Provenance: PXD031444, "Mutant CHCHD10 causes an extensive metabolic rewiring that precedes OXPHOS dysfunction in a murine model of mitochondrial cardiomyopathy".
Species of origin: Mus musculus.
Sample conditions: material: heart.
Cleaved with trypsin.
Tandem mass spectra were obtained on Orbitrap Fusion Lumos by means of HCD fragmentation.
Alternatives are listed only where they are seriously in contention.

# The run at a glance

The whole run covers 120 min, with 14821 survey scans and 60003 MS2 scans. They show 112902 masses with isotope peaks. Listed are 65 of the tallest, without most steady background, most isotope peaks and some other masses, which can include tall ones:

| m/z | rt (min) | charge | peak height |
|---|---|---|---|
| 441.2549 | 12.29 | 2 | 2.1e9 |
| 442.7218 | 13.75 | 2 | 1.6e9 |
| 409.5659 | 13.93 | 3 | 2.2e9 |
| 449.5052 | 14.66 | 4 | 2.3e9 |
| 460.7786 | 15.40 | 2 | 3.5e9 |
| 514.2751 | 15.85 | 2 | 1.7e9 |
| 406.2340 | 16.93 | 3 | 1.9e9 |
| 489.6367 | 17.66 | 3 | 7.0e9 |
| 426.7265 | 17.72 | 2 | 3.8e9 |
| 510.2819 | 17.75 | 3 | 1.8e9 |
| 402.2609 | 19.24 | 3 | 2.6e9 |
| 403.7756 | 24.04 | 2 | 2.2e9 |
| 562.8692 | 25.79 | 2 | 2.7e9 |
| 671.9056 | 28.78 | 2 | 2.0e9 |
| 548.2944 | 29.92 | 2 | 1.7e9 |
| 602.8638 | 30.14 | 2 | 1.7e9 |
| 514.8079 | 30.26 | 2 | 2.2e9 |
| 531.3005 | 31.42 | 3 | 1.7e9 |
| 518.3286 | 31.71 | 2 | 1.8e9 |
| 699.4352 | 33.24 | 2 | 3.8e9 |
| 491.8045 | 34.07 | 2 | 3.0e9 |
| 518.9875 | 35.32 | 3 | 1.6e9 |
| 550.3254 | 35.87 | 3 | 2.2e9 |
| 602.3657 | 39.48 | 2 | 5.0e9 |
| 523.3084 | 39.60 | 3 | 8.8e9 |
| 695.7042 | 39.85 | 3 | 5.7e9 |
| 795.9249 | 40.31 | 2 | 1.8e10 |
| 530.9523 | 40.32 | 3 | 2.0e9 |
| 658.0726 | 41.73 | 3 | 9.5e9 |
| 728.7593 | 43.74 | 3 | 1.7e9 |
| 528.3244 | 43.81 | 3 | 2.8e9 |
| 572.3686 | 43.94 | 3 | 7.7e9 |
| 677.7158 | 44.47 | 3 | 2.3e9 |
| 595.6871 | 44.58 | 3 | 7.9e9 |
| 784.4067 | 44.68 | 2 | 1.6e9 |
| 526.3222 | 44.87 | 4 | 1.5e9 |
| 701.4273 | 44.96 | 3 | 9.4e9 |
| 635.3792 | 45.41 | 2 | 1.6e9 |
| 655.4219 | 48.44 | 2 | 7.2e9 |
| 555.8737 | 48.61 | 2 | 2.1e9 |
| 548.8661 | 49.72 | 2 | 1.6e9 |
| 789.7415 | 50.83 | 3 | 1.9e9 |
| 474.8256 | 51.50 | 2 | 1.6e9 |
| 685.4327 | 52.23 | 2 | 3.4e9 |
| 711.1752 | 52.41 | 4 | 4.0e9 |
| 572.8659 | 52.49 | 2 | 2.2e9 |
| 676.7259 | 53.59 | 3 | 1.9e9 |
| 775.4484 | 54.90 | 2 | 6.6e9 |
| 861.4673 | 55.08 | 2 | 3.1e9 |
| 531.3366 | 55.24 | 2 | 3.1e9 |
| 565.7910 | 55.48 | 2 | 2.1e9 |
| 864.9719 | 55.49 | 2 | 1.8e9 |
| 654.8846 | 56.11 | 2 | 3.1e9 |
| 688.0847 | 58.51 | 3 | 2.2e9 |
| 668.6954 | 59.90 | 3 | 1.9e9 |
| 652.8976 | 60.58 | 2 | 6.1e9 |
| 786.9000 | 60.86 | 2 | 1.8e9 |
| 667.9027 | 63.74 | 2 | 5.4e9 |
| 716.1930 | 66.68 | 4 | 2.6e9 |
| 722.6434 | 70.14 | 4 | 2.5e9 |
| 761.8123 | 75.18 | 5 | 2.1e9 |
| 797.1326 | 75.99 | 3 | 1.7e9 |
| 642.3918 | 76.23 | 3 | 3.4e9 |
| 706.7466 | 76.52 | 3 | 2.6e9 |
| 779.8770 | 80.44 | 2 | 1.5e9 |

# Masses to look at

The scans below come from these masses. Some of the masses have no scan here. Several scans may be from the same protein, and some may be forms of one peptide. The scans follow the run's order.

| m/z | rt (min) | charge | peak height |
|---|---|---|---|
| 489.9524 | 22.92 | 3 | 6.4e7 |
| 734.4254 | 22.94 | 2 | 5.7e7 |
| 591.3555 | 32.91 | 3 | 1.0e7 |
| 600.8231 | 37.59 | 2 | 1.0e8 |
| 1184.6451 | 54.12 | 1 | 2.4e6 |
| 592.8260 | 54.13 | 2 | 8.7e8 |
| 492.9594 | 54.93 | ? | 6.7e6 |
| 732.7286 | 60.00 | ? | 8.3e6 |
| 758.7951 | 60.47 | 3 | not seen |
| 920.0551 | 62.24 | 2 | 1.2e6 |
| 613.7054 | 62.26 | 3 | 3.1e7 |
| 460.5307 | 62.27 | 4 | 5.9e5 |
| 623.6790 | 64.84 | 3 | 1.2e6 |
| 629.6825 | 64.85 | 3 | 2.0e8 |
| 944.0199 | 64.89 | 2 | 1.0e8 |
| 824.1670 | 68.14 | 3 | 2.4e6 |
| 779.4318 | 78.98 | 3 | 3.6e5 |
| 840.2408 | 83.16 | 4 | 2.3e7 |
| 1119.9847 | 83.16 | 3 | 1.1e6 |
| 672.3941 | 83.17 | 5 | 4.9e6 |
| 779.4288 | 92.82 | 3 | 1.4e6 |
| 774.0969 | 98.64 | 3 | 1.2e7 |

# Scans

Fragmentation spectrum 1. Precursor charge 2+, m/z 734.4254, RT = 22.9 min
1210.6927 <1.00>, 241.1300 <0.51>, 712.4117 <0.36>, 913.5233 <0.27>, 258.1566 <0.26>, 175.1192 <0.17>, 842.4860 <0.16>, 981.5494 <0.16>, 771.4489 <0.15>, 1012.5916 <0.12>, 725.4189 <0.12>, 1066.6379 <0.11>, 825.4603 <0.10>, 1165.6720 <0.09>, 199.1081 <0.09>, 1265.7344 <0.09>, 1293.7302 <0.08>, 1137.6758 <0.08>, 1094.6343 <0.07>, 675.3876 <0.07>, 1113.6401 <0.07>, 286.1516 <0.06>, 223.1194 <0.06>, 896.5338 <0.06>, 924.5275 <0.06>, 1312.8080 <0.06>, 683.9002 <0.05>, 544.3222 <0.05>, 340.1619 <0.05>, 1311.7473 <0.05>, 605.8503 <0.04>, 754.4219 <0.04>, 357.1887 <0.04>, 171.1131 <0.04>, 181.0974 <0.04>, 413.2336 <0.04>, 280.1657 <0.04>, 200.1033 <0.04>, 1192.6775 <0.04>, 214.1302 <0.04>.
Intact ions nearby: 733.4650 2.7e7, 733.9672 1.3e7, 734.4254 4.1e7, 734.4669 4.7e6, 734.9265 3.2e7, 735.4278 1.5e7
Top hit: TRPTVAAGAVGLAQR - 0.99
Protein: Medium-chain specific acyl-CoA dehydrogenase, mitochondrial (Acadm, P45952)
Interpreted peaks:
171.1131 internal-VA
175.1192 y1+
181.0974 internal-PT-H2O
199.1081 internal-PT
200.1033 internal-AQ
241.1300 b2-NH3+
258.1566 b2+
286.1516 y2-NH3+
357.1887 y3-NH3+
413.2336 b9++
544.3222 y5+
605.8503 y13++
675.3876 y14-NH3++
683.9002 y14++
725.4189 precursor-H2O++
754.4219 b8+
771.4489 y8+
825.4603 b9+
842.4860 y9+
896.5338 a10+
913.5233 y10+
924.5275 b10+
981.5494 b11+
1012.5916 y11+
1066.6379 a12+
1094.6343 b12+
1113.6401 y12+
1137.6758 a13+
1165.6720 b13+
1192.6775 y13-H2O+
1210.6927 y13+
1265.7344 a14+
1293.7302 b14+

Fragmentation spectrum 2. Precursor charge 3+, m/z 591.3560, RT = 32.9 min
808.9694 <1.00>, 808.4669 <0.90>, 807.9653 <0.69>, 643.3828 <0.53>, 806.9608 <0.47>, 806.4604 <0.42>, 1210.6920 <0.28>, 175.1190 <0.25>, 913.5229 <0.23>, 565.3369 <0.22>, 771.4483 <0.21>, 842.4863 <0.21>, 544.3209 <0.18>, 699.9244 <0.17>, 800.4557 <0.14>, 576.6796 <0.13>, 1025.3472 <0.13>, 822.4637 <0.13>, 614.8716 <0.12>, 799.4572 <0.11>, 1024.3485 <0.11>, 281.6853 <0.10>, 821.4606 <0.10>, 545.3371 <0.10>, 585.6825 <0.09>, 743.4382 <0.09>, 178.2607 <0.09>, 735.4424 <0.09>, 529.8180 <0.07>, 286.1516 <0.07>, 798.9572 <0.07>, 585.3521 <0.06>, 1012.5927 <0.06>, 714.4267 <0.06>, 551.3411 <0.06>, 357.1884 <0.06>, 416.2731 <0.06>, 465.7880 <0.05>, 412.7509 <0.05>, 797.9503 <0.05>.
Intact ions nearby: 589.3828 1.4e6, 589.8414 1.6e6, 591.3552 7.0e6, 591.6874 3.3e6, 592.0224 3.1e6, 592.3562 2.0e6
Against scan 1, the neutral mass is about 304.21 Da heavier. Shared peaks include scan 1's y1+, y5+, y8+, y9+, y10+, y11+ and y13+. Shifted by that mass, divided by the ion's charge: that scan's b9++ to 565.3369.
Top hit: [TMTpro]-TRPTVAAGAVGLAQR - 0.99
Protein: Medium-chain specific acyl-CoA dehydrogenase, mitochondrial (Acadm, P45952)
Interpreted peaks:
175.1190 y1+
281.6853 b2++
286.1516 y2-NH3+
357.1884 y3-NH3+
465.7880 b6++
529.8180 b8++
544.3209 y5+
545.3371 b2-NH3+
565.3369 b9++
585.3521 precursor-H2O+++
585.6825 precursor-NH3+++
614.8716 b10++
699.9244 b12++
714.4267 y7+
735.4424 b13++
743.4382 b4-NH3+
771.4483 y8+
842.4863 y9+
913.5229 y10+
1012.5927 y11+
1210.6920 y13+

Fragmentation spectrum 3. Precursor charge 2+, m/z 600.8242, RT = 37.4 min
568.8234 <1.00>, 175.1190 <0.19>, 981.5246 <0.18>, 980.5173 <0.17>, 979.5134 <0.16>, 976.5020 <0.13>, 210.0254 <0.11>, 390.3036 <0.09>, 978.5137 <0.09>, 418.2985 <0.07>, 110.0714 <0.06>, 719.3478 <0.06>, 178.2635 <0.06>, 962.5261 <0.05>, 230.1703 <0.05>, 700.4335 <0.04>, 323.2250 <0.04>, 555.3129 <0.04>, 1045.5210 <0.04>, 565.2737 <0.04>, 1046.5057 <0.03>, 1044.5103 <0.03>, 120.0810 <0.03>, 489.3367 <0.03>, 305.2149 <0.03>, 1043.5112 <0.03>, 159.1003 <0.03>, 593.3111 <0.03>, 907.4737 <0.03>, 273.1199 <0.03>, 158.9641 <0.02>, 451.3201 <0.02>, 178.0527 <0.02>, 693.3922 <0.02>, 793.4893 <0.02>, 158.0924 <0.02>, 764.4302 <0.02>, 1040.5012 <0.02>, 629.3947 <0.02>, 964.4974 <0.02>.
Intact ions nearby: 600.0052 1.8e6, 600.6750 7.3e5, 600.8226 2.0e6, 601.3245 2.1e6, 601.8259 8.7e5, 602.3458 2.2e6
Top hit: [TMTpro]-IAM[Oxidation]GAFDR - 0.99
Protein: Medium-chain specific acyl-CoA dehydrogenase, mitochondrial (Acadm, P45952)
Interpreted peaks:
120.0810 imm F
158.0924 y1-NH3+
175.1190 y1+
273.1199 y2-NH3+
305.2149 whole tag
390.3036 a1+
418.2985 b1+
489.3367 b2+
565.2737 y5+
568.8234 precursor-CH4SO++
629.3947 b4-CH4SO+
693.3922 b4+
700.4335 b5-CH4SO+
719.3478 y7-CH4SO+
764.4302 b5+
962.5261 b7-CH4SO+

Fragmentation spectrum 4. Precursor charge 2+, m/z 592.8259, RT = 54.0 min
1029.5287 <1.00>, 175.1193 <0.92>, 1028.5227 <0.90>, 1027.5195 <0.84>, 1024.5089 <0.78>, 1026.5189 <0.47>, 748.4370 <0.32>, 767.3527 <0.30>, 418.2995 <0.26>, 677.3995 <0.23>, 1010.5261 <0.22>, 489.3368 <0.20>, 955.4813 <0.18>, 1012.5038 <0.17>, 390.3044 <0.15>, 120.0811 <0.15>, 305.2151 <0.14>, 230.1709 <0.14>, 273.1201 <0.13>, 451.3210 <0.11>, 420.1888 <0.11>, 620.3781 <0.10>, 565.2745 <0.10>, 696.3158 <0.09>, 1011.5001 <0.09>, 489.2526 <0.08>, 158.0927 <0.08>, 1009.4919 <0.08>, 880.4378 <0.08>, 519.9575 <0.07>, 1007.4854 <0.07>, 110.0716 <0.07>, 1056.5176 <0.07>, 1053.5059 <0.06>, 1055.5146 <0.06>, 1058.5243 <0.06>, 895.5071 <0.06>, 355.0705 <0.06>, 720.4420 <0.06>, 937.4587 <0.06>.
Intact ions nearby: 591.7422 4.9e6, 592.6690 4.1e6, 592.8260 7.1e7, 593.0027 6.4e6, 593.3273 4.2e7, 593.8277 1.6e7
Compared with scan 3, the neutral mass is about 16.00 Da lighter. Recurring here: scan 3's b1+, b2+, y1+ and y5+. Shifted by that mass: scan 3's b4+ to 677.3995, b5+ to 748.4370.
Top hit: [TMTpro]-IAMGAFDR - 0.99
Protein: Medium-chain specific acyl-CoA dehydrogenase, mitochondrial (Acadm, P45952)
Interpreted peaks:
120.0811 imm F
158.0927 y1-NH3+
175.1193 y1+
273.1201 y2-NH3+
305.2151 whole tag
390.3044 a1+
418.2995 b1+
420.1888 y3-NH3+
489.3368 b2+
565.2745 y5+
620.3781 b3+
677.3995 b4+
696.3158 y6+
720.4420 a5+
748.4370 b5+
767.3527 y7+
895.5071 b6+
1010.5261 b7+

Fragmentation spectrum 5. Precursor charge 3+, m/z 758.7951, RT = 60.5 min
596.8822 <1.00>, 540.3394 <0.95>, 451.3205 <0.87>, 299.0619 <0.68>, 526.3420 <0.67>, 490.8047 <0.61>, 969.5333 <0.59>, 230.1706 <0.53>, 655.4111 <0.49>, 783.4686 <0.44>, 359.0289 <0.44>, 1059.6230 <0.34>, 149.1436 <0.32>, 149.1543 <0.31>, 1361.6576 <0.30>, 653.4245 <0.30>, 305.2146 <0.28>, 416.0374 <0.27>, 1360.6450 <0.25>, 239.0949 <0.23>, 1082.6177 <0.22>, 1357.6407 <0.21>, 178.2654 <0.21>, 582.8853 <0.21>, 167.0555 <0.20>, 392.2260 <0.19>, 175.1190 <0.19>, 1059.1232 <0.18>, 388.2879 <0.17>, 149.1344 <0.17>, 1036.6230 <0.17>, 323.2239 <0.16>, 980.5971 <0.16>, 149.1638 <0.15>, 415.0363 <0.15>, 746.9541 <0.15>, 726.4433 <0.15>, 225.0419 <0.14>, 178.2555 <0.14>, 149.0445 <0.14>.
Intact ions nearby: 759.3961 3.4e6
Top hit: [TMTpro]-K[TMTpro]ENVLIGEGAGFK[TMTpro] - 0.99
Protein: Medium-chain specific acyl-CoA dehydrogenase, mitochondrial (Acadm, P45952)
Interpreted peaks:
305.2146 whole tag
451.3205 y1+
490.8047 b3++
540.3394 b4++
596.8822 b5++
653.4245 b6++
655.4111 y3+
726.4433 y4+
783.4686 y5+
969.5333 y7+
980.5971 b3+
1082.6177 y8+

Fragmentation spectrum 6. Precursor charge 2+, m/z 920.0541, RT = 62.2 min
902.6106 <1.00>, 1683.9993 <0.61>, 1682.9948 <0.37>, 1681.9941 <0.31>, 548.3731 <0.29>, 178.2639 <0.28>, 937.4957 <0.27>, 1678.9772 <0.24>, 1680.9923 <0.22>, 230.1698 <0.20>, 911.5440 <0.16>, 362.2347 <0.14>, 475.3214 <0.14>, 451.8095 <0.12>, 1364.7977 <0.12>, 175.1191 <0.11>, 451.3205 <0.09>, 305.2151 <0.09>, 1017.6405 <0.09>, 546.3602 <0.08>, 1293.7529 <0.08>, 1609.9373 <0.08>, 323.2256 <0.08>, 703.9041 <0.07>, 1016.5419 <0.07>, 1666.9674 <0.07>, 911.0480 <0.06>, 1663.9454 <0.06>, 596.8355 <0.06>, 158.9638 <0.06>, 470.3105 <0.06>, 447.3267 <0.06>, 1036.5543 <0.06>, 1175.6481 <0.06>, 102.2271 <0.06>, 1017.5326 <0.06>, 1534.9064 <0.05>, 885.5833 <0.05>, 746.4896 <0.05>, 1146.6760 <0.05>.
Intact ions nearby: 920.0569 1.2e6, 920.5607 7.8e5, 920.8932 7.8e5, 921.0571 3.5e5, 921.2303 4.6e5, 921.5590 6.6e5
Top hit: [TMTpro]-GIAFEDVRVPK[TMTpro] - 0.99
Protein: Medium-chain specific acyl-CoA dehydrogenase, mitochondrial (Acadm, P45952)
Interpreted peaks:
305.2151 whole tag
362.2347 b1+
447.3267 a2+
451.3205 y1+
451.8095 y5++
475.3214 b2+
546.3602 b3+
548.3731 y2+
596.8355 b8++
885.5833 y5-NH3+
902.6106 y5+
911.0480 precursor-H2O++
911.5440 precursor-NH3++
937.4957 b6+
1017.6405 y6+
1036.5543 b7+
1146.6760 y7+
1175.6481 b8-NH3+
1293.7529 y8+
1364.7977 y9+

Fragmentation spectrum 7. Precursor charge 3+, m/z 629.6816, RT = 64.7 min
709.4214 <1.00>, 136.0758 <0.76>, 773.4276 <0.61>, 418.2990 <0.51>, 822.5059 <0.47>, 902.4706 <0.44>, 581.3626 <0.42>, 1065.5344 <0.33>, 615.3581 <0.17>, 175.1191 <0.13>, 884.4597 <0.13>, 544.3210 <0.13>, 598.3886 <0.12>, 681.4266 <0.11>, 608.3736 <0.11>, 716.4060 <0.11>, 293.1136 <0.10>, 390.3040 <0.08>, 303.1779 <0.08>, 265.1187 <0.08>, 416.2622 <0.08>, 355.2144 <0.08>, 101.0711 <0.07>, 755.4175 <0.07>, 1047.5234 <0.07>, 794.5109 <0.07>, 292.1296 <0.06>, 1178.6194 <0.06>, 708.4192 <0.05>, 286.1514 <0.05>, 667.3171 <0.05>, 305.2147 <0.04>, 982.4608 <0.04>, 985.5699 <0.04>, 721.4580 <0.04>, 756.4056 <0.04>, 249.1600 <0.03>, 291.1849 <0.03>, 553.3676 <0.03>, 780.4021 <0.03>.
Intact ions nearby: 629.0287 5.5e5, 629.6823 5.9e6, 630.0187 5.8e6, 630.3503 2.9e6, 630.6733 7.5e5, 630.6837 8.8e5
Top hit: [TMTpro]-IYQIYEGTAQIQR - 0.99
Protein: Medium-chain specific acyl-CoA dehydrogenase, mitochondrial (Acadm, P45952)
Interpreted peaks:
101.0711 imm Q
136.0758 imm Y
175.1191 y1+
265.1187 internal-YE-CO
286.1514 y2-NH3+
292.1296 internal-YQ
293.1136 internal-YE
303.1779 y2+
305.2147 whole tag
390.3040 a1+
416.2622 y3+
418.2990 b1+
544.3210 y4+
553.3676 a2+
581.3626 b2+
615.3581 y5+
681.4266 a3+
709.4214 b3+
716.4060 y6+
755.4175 y7-H2O+
756.4056 y7-NH3+
773.4276 y7+
794.5109 a4+
822.5059 b4+
884.4597 y8-H2O+
902.4706 y8+
985.5699 b5+
1047.5234 y9-H2O+
1065.5344 y9+
1178.6194 y10+
Further peaks fit a co-eluting peptide: [TMTpro]-FVGINASDINYSAGR (3+), giving b3+ 608.3736, y6+ 667.3171, b4+ 721.4580, y7+ 780.4021, y9+ 982.4608

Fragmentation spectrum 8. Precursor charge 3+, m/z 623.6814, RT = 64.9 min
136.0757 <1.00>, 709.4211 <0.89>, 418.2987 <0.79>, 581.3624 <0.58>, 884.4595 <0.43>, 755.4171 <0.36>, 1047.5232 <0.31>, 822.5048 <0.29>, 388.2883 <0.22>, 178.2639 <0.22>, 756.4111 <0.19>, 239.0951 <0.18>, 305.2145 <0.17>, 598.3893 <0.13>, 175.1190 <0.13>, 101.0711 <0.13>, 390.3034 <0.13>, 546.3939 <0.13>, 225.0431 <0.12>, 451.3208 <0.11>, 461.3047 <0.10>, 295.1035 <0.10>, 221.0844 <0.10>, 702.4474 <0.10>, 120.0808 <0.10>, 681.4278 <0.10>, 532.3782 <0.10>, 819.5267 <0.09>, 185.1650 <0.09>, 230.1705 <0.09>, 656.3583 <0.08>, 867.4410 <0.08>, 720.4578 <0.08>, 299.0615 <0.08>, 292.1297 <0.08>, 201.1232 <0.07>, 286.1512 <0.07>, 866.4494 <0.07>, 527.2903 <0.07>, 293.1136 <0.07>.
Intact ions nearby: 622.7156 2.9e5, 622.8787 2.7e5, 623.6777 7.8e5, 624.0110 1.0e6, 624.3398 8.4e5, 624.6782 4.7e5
Relative to scan 7, this peptide measures about 18.00 Da lighter. Shared peaks include that scan's b1+, b2+, b3+, b4+ and y1+. Shifted by that mass: that scan's y7+ to 755.4171, y8+ to 884.4595, y9+ to 1047.5232.
Top hit: [TMTpro]-IYQIYEGT[Dehydrated]AQIQR - 0.85
Protein: Medium-chain specific acyl-CoA dehydrogenase, mitochondrial (Acadm, P45952)
Interpreted peaks:
101.0711 imm Q
136.0757 imm Y
175.1190 y1+
286.1512 y2-NH3+
292.1297 internal-YQ
293.1136 internal-YE
305.2145 whole tag
390.3034 a1+
418.2987 b1+
527.2903 y4-NH3+
581.3624 b2+
681.4278 a3+
709.4211 b3+
755.4171 y7+
822.5048 b4+
866.4494 y8-H2O+
867.4410 y8-NH3+
884.4595 y8+
1047.5232 y9+

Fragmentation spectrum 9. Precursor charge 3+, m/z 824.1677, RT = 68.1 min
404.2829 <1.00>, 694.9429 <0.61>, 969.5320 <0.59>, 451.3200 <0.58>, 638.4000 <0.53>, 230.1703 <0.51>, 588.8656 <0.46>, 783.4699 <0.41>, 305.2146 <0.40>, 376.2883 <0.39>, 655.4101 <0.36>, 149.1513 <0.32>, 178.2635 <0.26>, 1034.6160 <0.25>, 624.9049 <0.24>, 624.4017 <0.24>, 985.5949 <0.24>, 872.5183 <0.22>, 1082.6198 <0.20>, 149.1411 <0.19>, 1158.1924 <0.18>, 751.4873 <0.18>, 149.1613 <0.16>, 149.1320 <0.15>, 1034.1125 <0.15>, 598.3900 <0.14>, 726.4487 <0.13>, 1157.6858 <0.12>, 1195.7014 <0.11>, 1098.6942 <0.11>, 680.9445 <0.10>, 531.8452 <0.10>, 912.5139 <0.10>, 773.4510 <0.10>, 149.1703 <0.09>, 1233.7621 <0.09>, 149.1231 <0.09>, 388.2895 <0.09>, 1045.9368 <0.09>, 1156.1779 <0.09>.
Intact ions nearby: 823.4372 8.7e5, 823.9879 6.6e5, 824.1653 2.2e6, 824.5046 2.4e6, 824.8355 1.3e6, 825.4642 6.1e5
Compared with scan 5, this peptide measures about 196.12 Da heavier. Recurring here: scan 5's y1+, y3+, y4+, y5+, y7+ and y8+. Shifted by that mass, divided by the ion's charge: scan 5's b3++ to 588.8656 (b5++ here), b4++ to 638.4000 (b6++ here), b5++ to 694.9429 (b7++ here), b6++ to 751.4873 (b8++ here).
Top hit: [TMTpro]-VPK[TMTpro]ENVLIGEGAGFK[TMTpro] - 0.99
Protein: Medium-chain specific acyl-CoA dehydrogenase, mitochondrial (Acadm, P45952)
Interpreted peaks:
305.2146 whole tag
376.2883 a1+
404.2829 b1+
451.3200 y1+
531.8452 b4++
588.8656 b5++
598.3900 y2+
638.4000 b6++
655.4101 y3+
694.9429 b7++
726.4487 y4+
751.4873 b8++
773.4510 internal-PK[TMTpro]EN
783.4699 y5+
872.5183 internal-PK[TMTpro]ENV
912.5139 y6+
969.5320 y7+
1034.1125 y14++
1034.6160 y14++ iso1
1082.6198 y8+
1195.7014 y9+

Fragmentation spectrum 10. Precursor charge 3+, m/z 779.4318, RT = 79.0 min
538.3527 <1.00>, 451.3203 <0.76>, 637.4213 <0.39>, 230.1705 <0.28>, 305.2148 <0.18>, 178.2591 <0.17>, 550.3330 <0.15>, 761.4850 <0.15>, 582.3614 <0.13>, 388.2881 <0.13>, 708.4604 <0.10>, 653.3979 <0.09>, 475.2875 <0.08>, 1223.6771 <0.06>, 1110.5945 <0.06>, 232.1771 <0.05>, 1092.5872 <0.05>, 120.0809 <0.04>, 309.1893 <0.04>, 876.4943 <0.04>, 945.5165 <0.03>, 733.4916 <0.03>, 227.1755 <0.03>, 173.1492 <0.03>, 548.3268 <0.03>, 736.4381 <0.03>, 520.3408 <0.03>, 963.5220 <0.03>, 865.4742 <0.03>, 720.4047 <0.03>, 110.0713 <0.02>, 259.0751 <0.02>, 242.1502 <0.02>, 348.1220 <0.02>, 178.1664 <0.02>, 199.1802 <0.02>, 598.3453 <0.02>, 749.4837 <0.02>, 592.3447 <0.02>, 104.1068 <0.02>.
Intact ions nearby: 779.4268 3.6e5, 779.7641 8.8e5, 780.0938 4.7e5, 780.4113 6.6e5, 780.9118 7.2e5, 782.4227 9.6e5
Top hit: LLVEHQGVSFLLAEM[Oxidation]AMK[TMTpro] - 0.99
Protein: Medium-chain specific acyl-CoA dehydrogenase, mitochondrial (Acadm, P45952)
Interpreted peaks:
110.0713 imm H
120.0809 imm F
199.1802 a2+
227.1755 b2+
305.2148 whole tag
348.1220 internal-AEM[Oxidation]
451.3203 y1+
582.3614 y2+
592.3447 b5+
653.3979 y3+
720.4047 b6+
736.4381 y4-CH4SO+
865.4742 y5-CH4SO+
876.4943 b8+
945.5165 b9-H2O+
963.5220 b9+
1092.5872 b10-H2O+
1110.5945 b10+
1223.6771 b11+

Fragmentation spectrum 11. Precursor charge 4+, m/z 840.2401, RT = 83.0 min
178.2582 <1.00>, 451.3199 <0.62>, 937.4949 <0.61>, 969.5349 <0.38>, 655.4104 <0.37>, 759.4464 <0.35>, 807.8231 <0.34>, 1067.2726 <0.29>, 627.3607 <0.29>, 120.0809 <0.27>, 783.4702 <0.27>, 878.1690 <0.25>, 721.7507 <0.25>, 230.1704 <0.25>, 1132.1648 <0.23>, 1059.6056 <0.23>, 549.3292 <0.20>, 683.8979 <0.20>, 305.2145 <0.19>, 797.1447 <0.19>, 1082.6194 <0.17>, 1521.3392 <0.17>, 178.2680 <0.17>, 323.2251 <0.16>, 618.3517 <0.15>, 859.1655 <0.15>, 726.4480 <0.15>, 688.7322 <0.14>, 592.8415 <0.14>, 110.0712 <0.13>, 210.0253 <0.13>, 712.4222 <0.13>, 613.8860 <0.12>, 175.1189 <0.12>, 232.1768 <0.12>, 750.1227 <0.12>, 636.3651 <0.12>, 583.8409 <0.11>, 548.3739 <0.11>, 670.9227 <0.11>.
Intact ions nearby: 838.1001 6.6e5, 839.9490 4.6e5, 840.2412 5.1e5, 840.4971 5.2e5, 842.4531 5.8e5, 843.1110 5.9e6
Relative to scan 9, this peptide measures about 887.45 Da heavier. The peaks in common include that scan's y1+, y3+, y4+, y5+, y7+ and y8+.
Top hit: [TMTpro]-GIAFEDVRVPK[TMTpro]ENVLIGEGAGFK[TMTpro] - 0.90
Protein: Medium-chain specific acyl-CoA dehydrogenase, mitochondrial (Acadm, P45952)
Interpreted peaks:
120.0809 imm F
305.2145 whole tag
451.3199 y1+
655.4104 y3+
688.7322 b13+++
721.7507 b14+++
726.4480 y4+
759.4464 b15+++
783.4702 y5+
797.1447 b16+++
807.8231 y17+++
859.1655 b18+++
878.1690 b19+++
937.4949 b6+
969.5349 y7+
1082.6194 y8+

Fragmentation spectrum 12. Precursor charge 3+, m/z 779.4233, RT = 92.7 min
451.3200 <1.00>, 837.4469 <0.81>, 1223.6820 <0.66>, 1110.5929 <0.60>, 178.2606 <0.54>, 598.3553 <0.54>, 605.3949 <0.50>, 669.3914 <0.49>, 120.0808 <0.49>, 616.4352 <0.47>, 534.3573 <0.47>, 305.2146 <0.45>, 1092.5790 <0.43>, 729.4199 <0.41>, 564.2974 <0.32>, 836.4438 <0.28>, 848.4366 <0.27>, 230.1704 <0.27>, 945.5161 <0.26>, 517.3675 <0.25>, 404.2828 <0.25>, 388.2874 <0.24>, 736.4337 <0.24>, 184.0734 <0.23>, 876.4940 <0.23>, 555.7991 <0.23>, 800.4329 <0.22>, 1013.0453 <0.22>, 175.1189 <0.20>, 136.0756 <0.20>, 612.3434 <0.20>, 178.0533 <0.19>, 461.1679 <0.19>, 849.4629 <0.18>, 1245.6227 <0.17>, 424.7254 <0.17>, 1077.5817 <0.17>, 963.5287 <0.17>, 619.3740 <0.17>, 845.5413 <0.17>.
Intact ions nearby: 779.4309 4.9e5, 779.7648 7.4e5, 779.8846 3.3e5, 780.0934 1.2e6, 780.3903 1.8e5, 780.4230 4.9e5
Same precursor as scan 10, but 14 min later. A modification may sit on another residue here, which would move the fragments between the two sites. Recurring here: that scan's b8+, b9+, b10+, b11+ and y1+.
Top hit: LLVEHQGVSFLLAEMAM[Oxidation]K[TMTpro] - 0.90
Protein: Medium-chain specific acyl-CoA dehydrogenase, mitochondrial (Acadm, P45952)
Interpreted peaks:
120.0808 imm F
305.2146 whole tag
451.3200 y1+
534.3573 y2-CH4SO+
555.7991 b10++
598.3553 y2+
605.3949 y3-CH4SO+
612.3434 b11++
669.3914 y3+
736.4337 y4-CH4SO+
800.4329 y4+
876.4940 b8+
945.5161 b9-H2O+
963.5287 b9+
1092.5790 b10-H2O+
1110.5929 b10+
1223.6820 b11+

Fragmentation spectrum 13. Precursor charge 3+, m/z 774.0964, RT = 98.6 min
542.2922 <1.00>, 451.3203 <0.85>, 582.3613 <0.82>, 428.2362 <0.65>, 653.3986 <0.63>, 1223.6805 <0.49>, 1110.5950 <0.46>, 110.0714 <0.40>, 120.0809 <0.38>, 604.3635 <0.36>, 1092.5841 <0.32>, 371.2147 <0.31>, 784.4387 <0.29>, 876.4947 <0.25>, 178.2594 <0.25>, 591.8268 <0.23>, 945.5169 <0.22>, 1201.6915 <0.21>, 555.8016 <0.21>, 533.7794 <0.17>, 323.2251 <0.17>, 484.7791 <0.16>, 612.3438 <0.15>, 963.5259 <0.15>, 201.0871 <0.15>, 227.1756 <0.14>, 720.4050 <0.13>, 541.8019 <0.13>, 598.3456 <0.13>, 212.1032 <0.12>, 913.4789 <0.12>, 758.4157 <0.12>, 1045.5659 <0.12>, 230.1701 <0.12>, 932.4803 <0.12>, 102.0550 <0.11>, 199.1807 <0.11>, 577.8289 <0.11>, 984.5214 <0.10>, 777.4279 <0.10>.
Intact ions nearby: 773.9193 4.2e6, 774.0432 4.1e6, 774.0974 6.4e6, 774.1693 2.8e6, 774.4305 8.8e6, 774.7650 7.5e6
Relative to scan 12, the neutral mass is about 15.98 Da lighter. Shared peaks include scan 12's b8+, b9+, b10+, b10++, b11+, b11++ and y1+. Moved by the same mass: that scan's y2+ to 582.3613, y3+ to 653.3986, y4+ to 784.4387.
Top hit: LLVEHQGVSFLLAEMAMK[TMTpro] - 0.99
Protein: Medium-chain specific acyl-CoA dehydrogenase, mitochondrial (Acadm, P45952)
Interpreted peaks:
102.0550 imm E
110.0714 imm H
120.0809 imm F
199.1807 a2+
201.0871 internal-AE
227.1756 b2+
451.3203 y1+
555.8016 b10++
582.3613 y2+
612.3438 b11++
653.3986 y3+
720.4050 b6+
777.4279 b7+
784.4387 y4+
876.4947 b8+
913.4789 y5+
945.5169 b9-H2O+
963.5259 b9+
984.5214 y6+
1092.5841 b10-H2O+
1110.5950 b10+
1223.6805 b11+

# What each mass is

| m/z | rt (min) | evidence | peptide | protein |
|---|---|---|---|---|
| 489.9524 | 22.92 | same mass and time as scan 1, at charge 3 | TRPTVAAGAVGLAQR | Acadm |
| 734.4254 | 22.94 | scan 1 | TRPTVAAGAVGLAQR | Acadm |
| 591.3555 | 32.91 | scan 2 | [TMTpro]-TRPTVAAGAVGLAQR | Acadm |
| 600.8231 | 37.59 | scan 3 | [TMTpro]-IAM[Oxidation]GAFDR | Acadm |
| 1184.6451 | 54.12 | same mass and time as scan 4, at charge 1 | [TMTpro]-IAMGAFDR | Acadm |
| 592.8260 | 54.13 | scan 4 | [TMTpro]-IAMGAFDR | Acadm |
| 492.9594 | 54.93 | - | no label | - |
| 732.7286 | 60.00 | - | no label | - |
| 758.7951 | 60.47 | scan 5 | [TMTpro]-K[TMTpro]ENVLIGEGAGFK[TMTpro] | Acadm |
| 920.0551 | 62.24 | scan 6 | [TMTpro]-GIAFEDVRVPK[TMTpro] | Acadm |
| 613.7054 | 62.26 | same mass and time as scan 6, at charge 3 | [TMTpro]-GIAFEDVRVPK[TMTpro] | Acadm |
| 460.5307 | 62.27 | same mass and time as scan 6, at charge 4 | [TMTpro]-GIAFEDVRVPK[TMTpro] | Acadm |
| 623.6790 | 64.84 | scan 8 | [TMTpro]-IYQIYEGT[Dehydrated]AQIQR | Acadm |
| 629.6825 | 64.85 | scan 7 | [TMTpro]-IYQIYEGTAQIQR | Acadm |
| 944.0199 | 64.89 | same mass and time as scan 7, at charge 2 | [TMTpro]-IYQIYEGTAQIQR | Acadm |
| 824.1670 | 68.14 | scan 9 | [TMTpro]-VPK[TMTpro]ENVLIGEGAGFK[TMTpro] | Acadm |
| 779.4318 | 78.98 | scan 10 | LLVEHQGVSFLLAEM[Oxidation]AMK[TMTpro] | Acadm |
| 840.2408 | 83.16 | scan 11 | [TMTpro]-GIAFEDVRVPK[TMTpro]ENVLIGEGAGFK[TMTpro] | Acadm |
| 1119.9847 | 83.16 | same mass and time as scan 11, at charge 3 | [TMTpro]-GIAFEDVRVPK[TMTpro]ENVLIGEGAGFK[TMTpro] | Acadm |
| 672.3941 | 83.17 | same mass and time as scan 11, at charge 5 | [TMTpro]-GIAFEDVRVPK[TMTpro]ENVLIGEGAGFK[TMTpro] | Acadm |
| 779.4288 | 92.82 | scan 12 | LLVEHQGVSFLLAEMAM[Oxidation]K[TMTpro] | Acadm |
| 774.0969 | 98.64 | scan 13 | LLVEHQGVSFLLAEMAMK[TMTpro] | Acadm |

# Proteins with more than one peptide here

- Scans 1, 2, 3, 4, 5, 6, 7, 8, 9, 10, 11, 12 and 13: 8 peptides of Medium-chain specific acyl-CoA dehydrogenase, mitochondrial (Acadm, P45952). These scans cover residues 249-294, 312-329 and 396-408 of its 421 residues.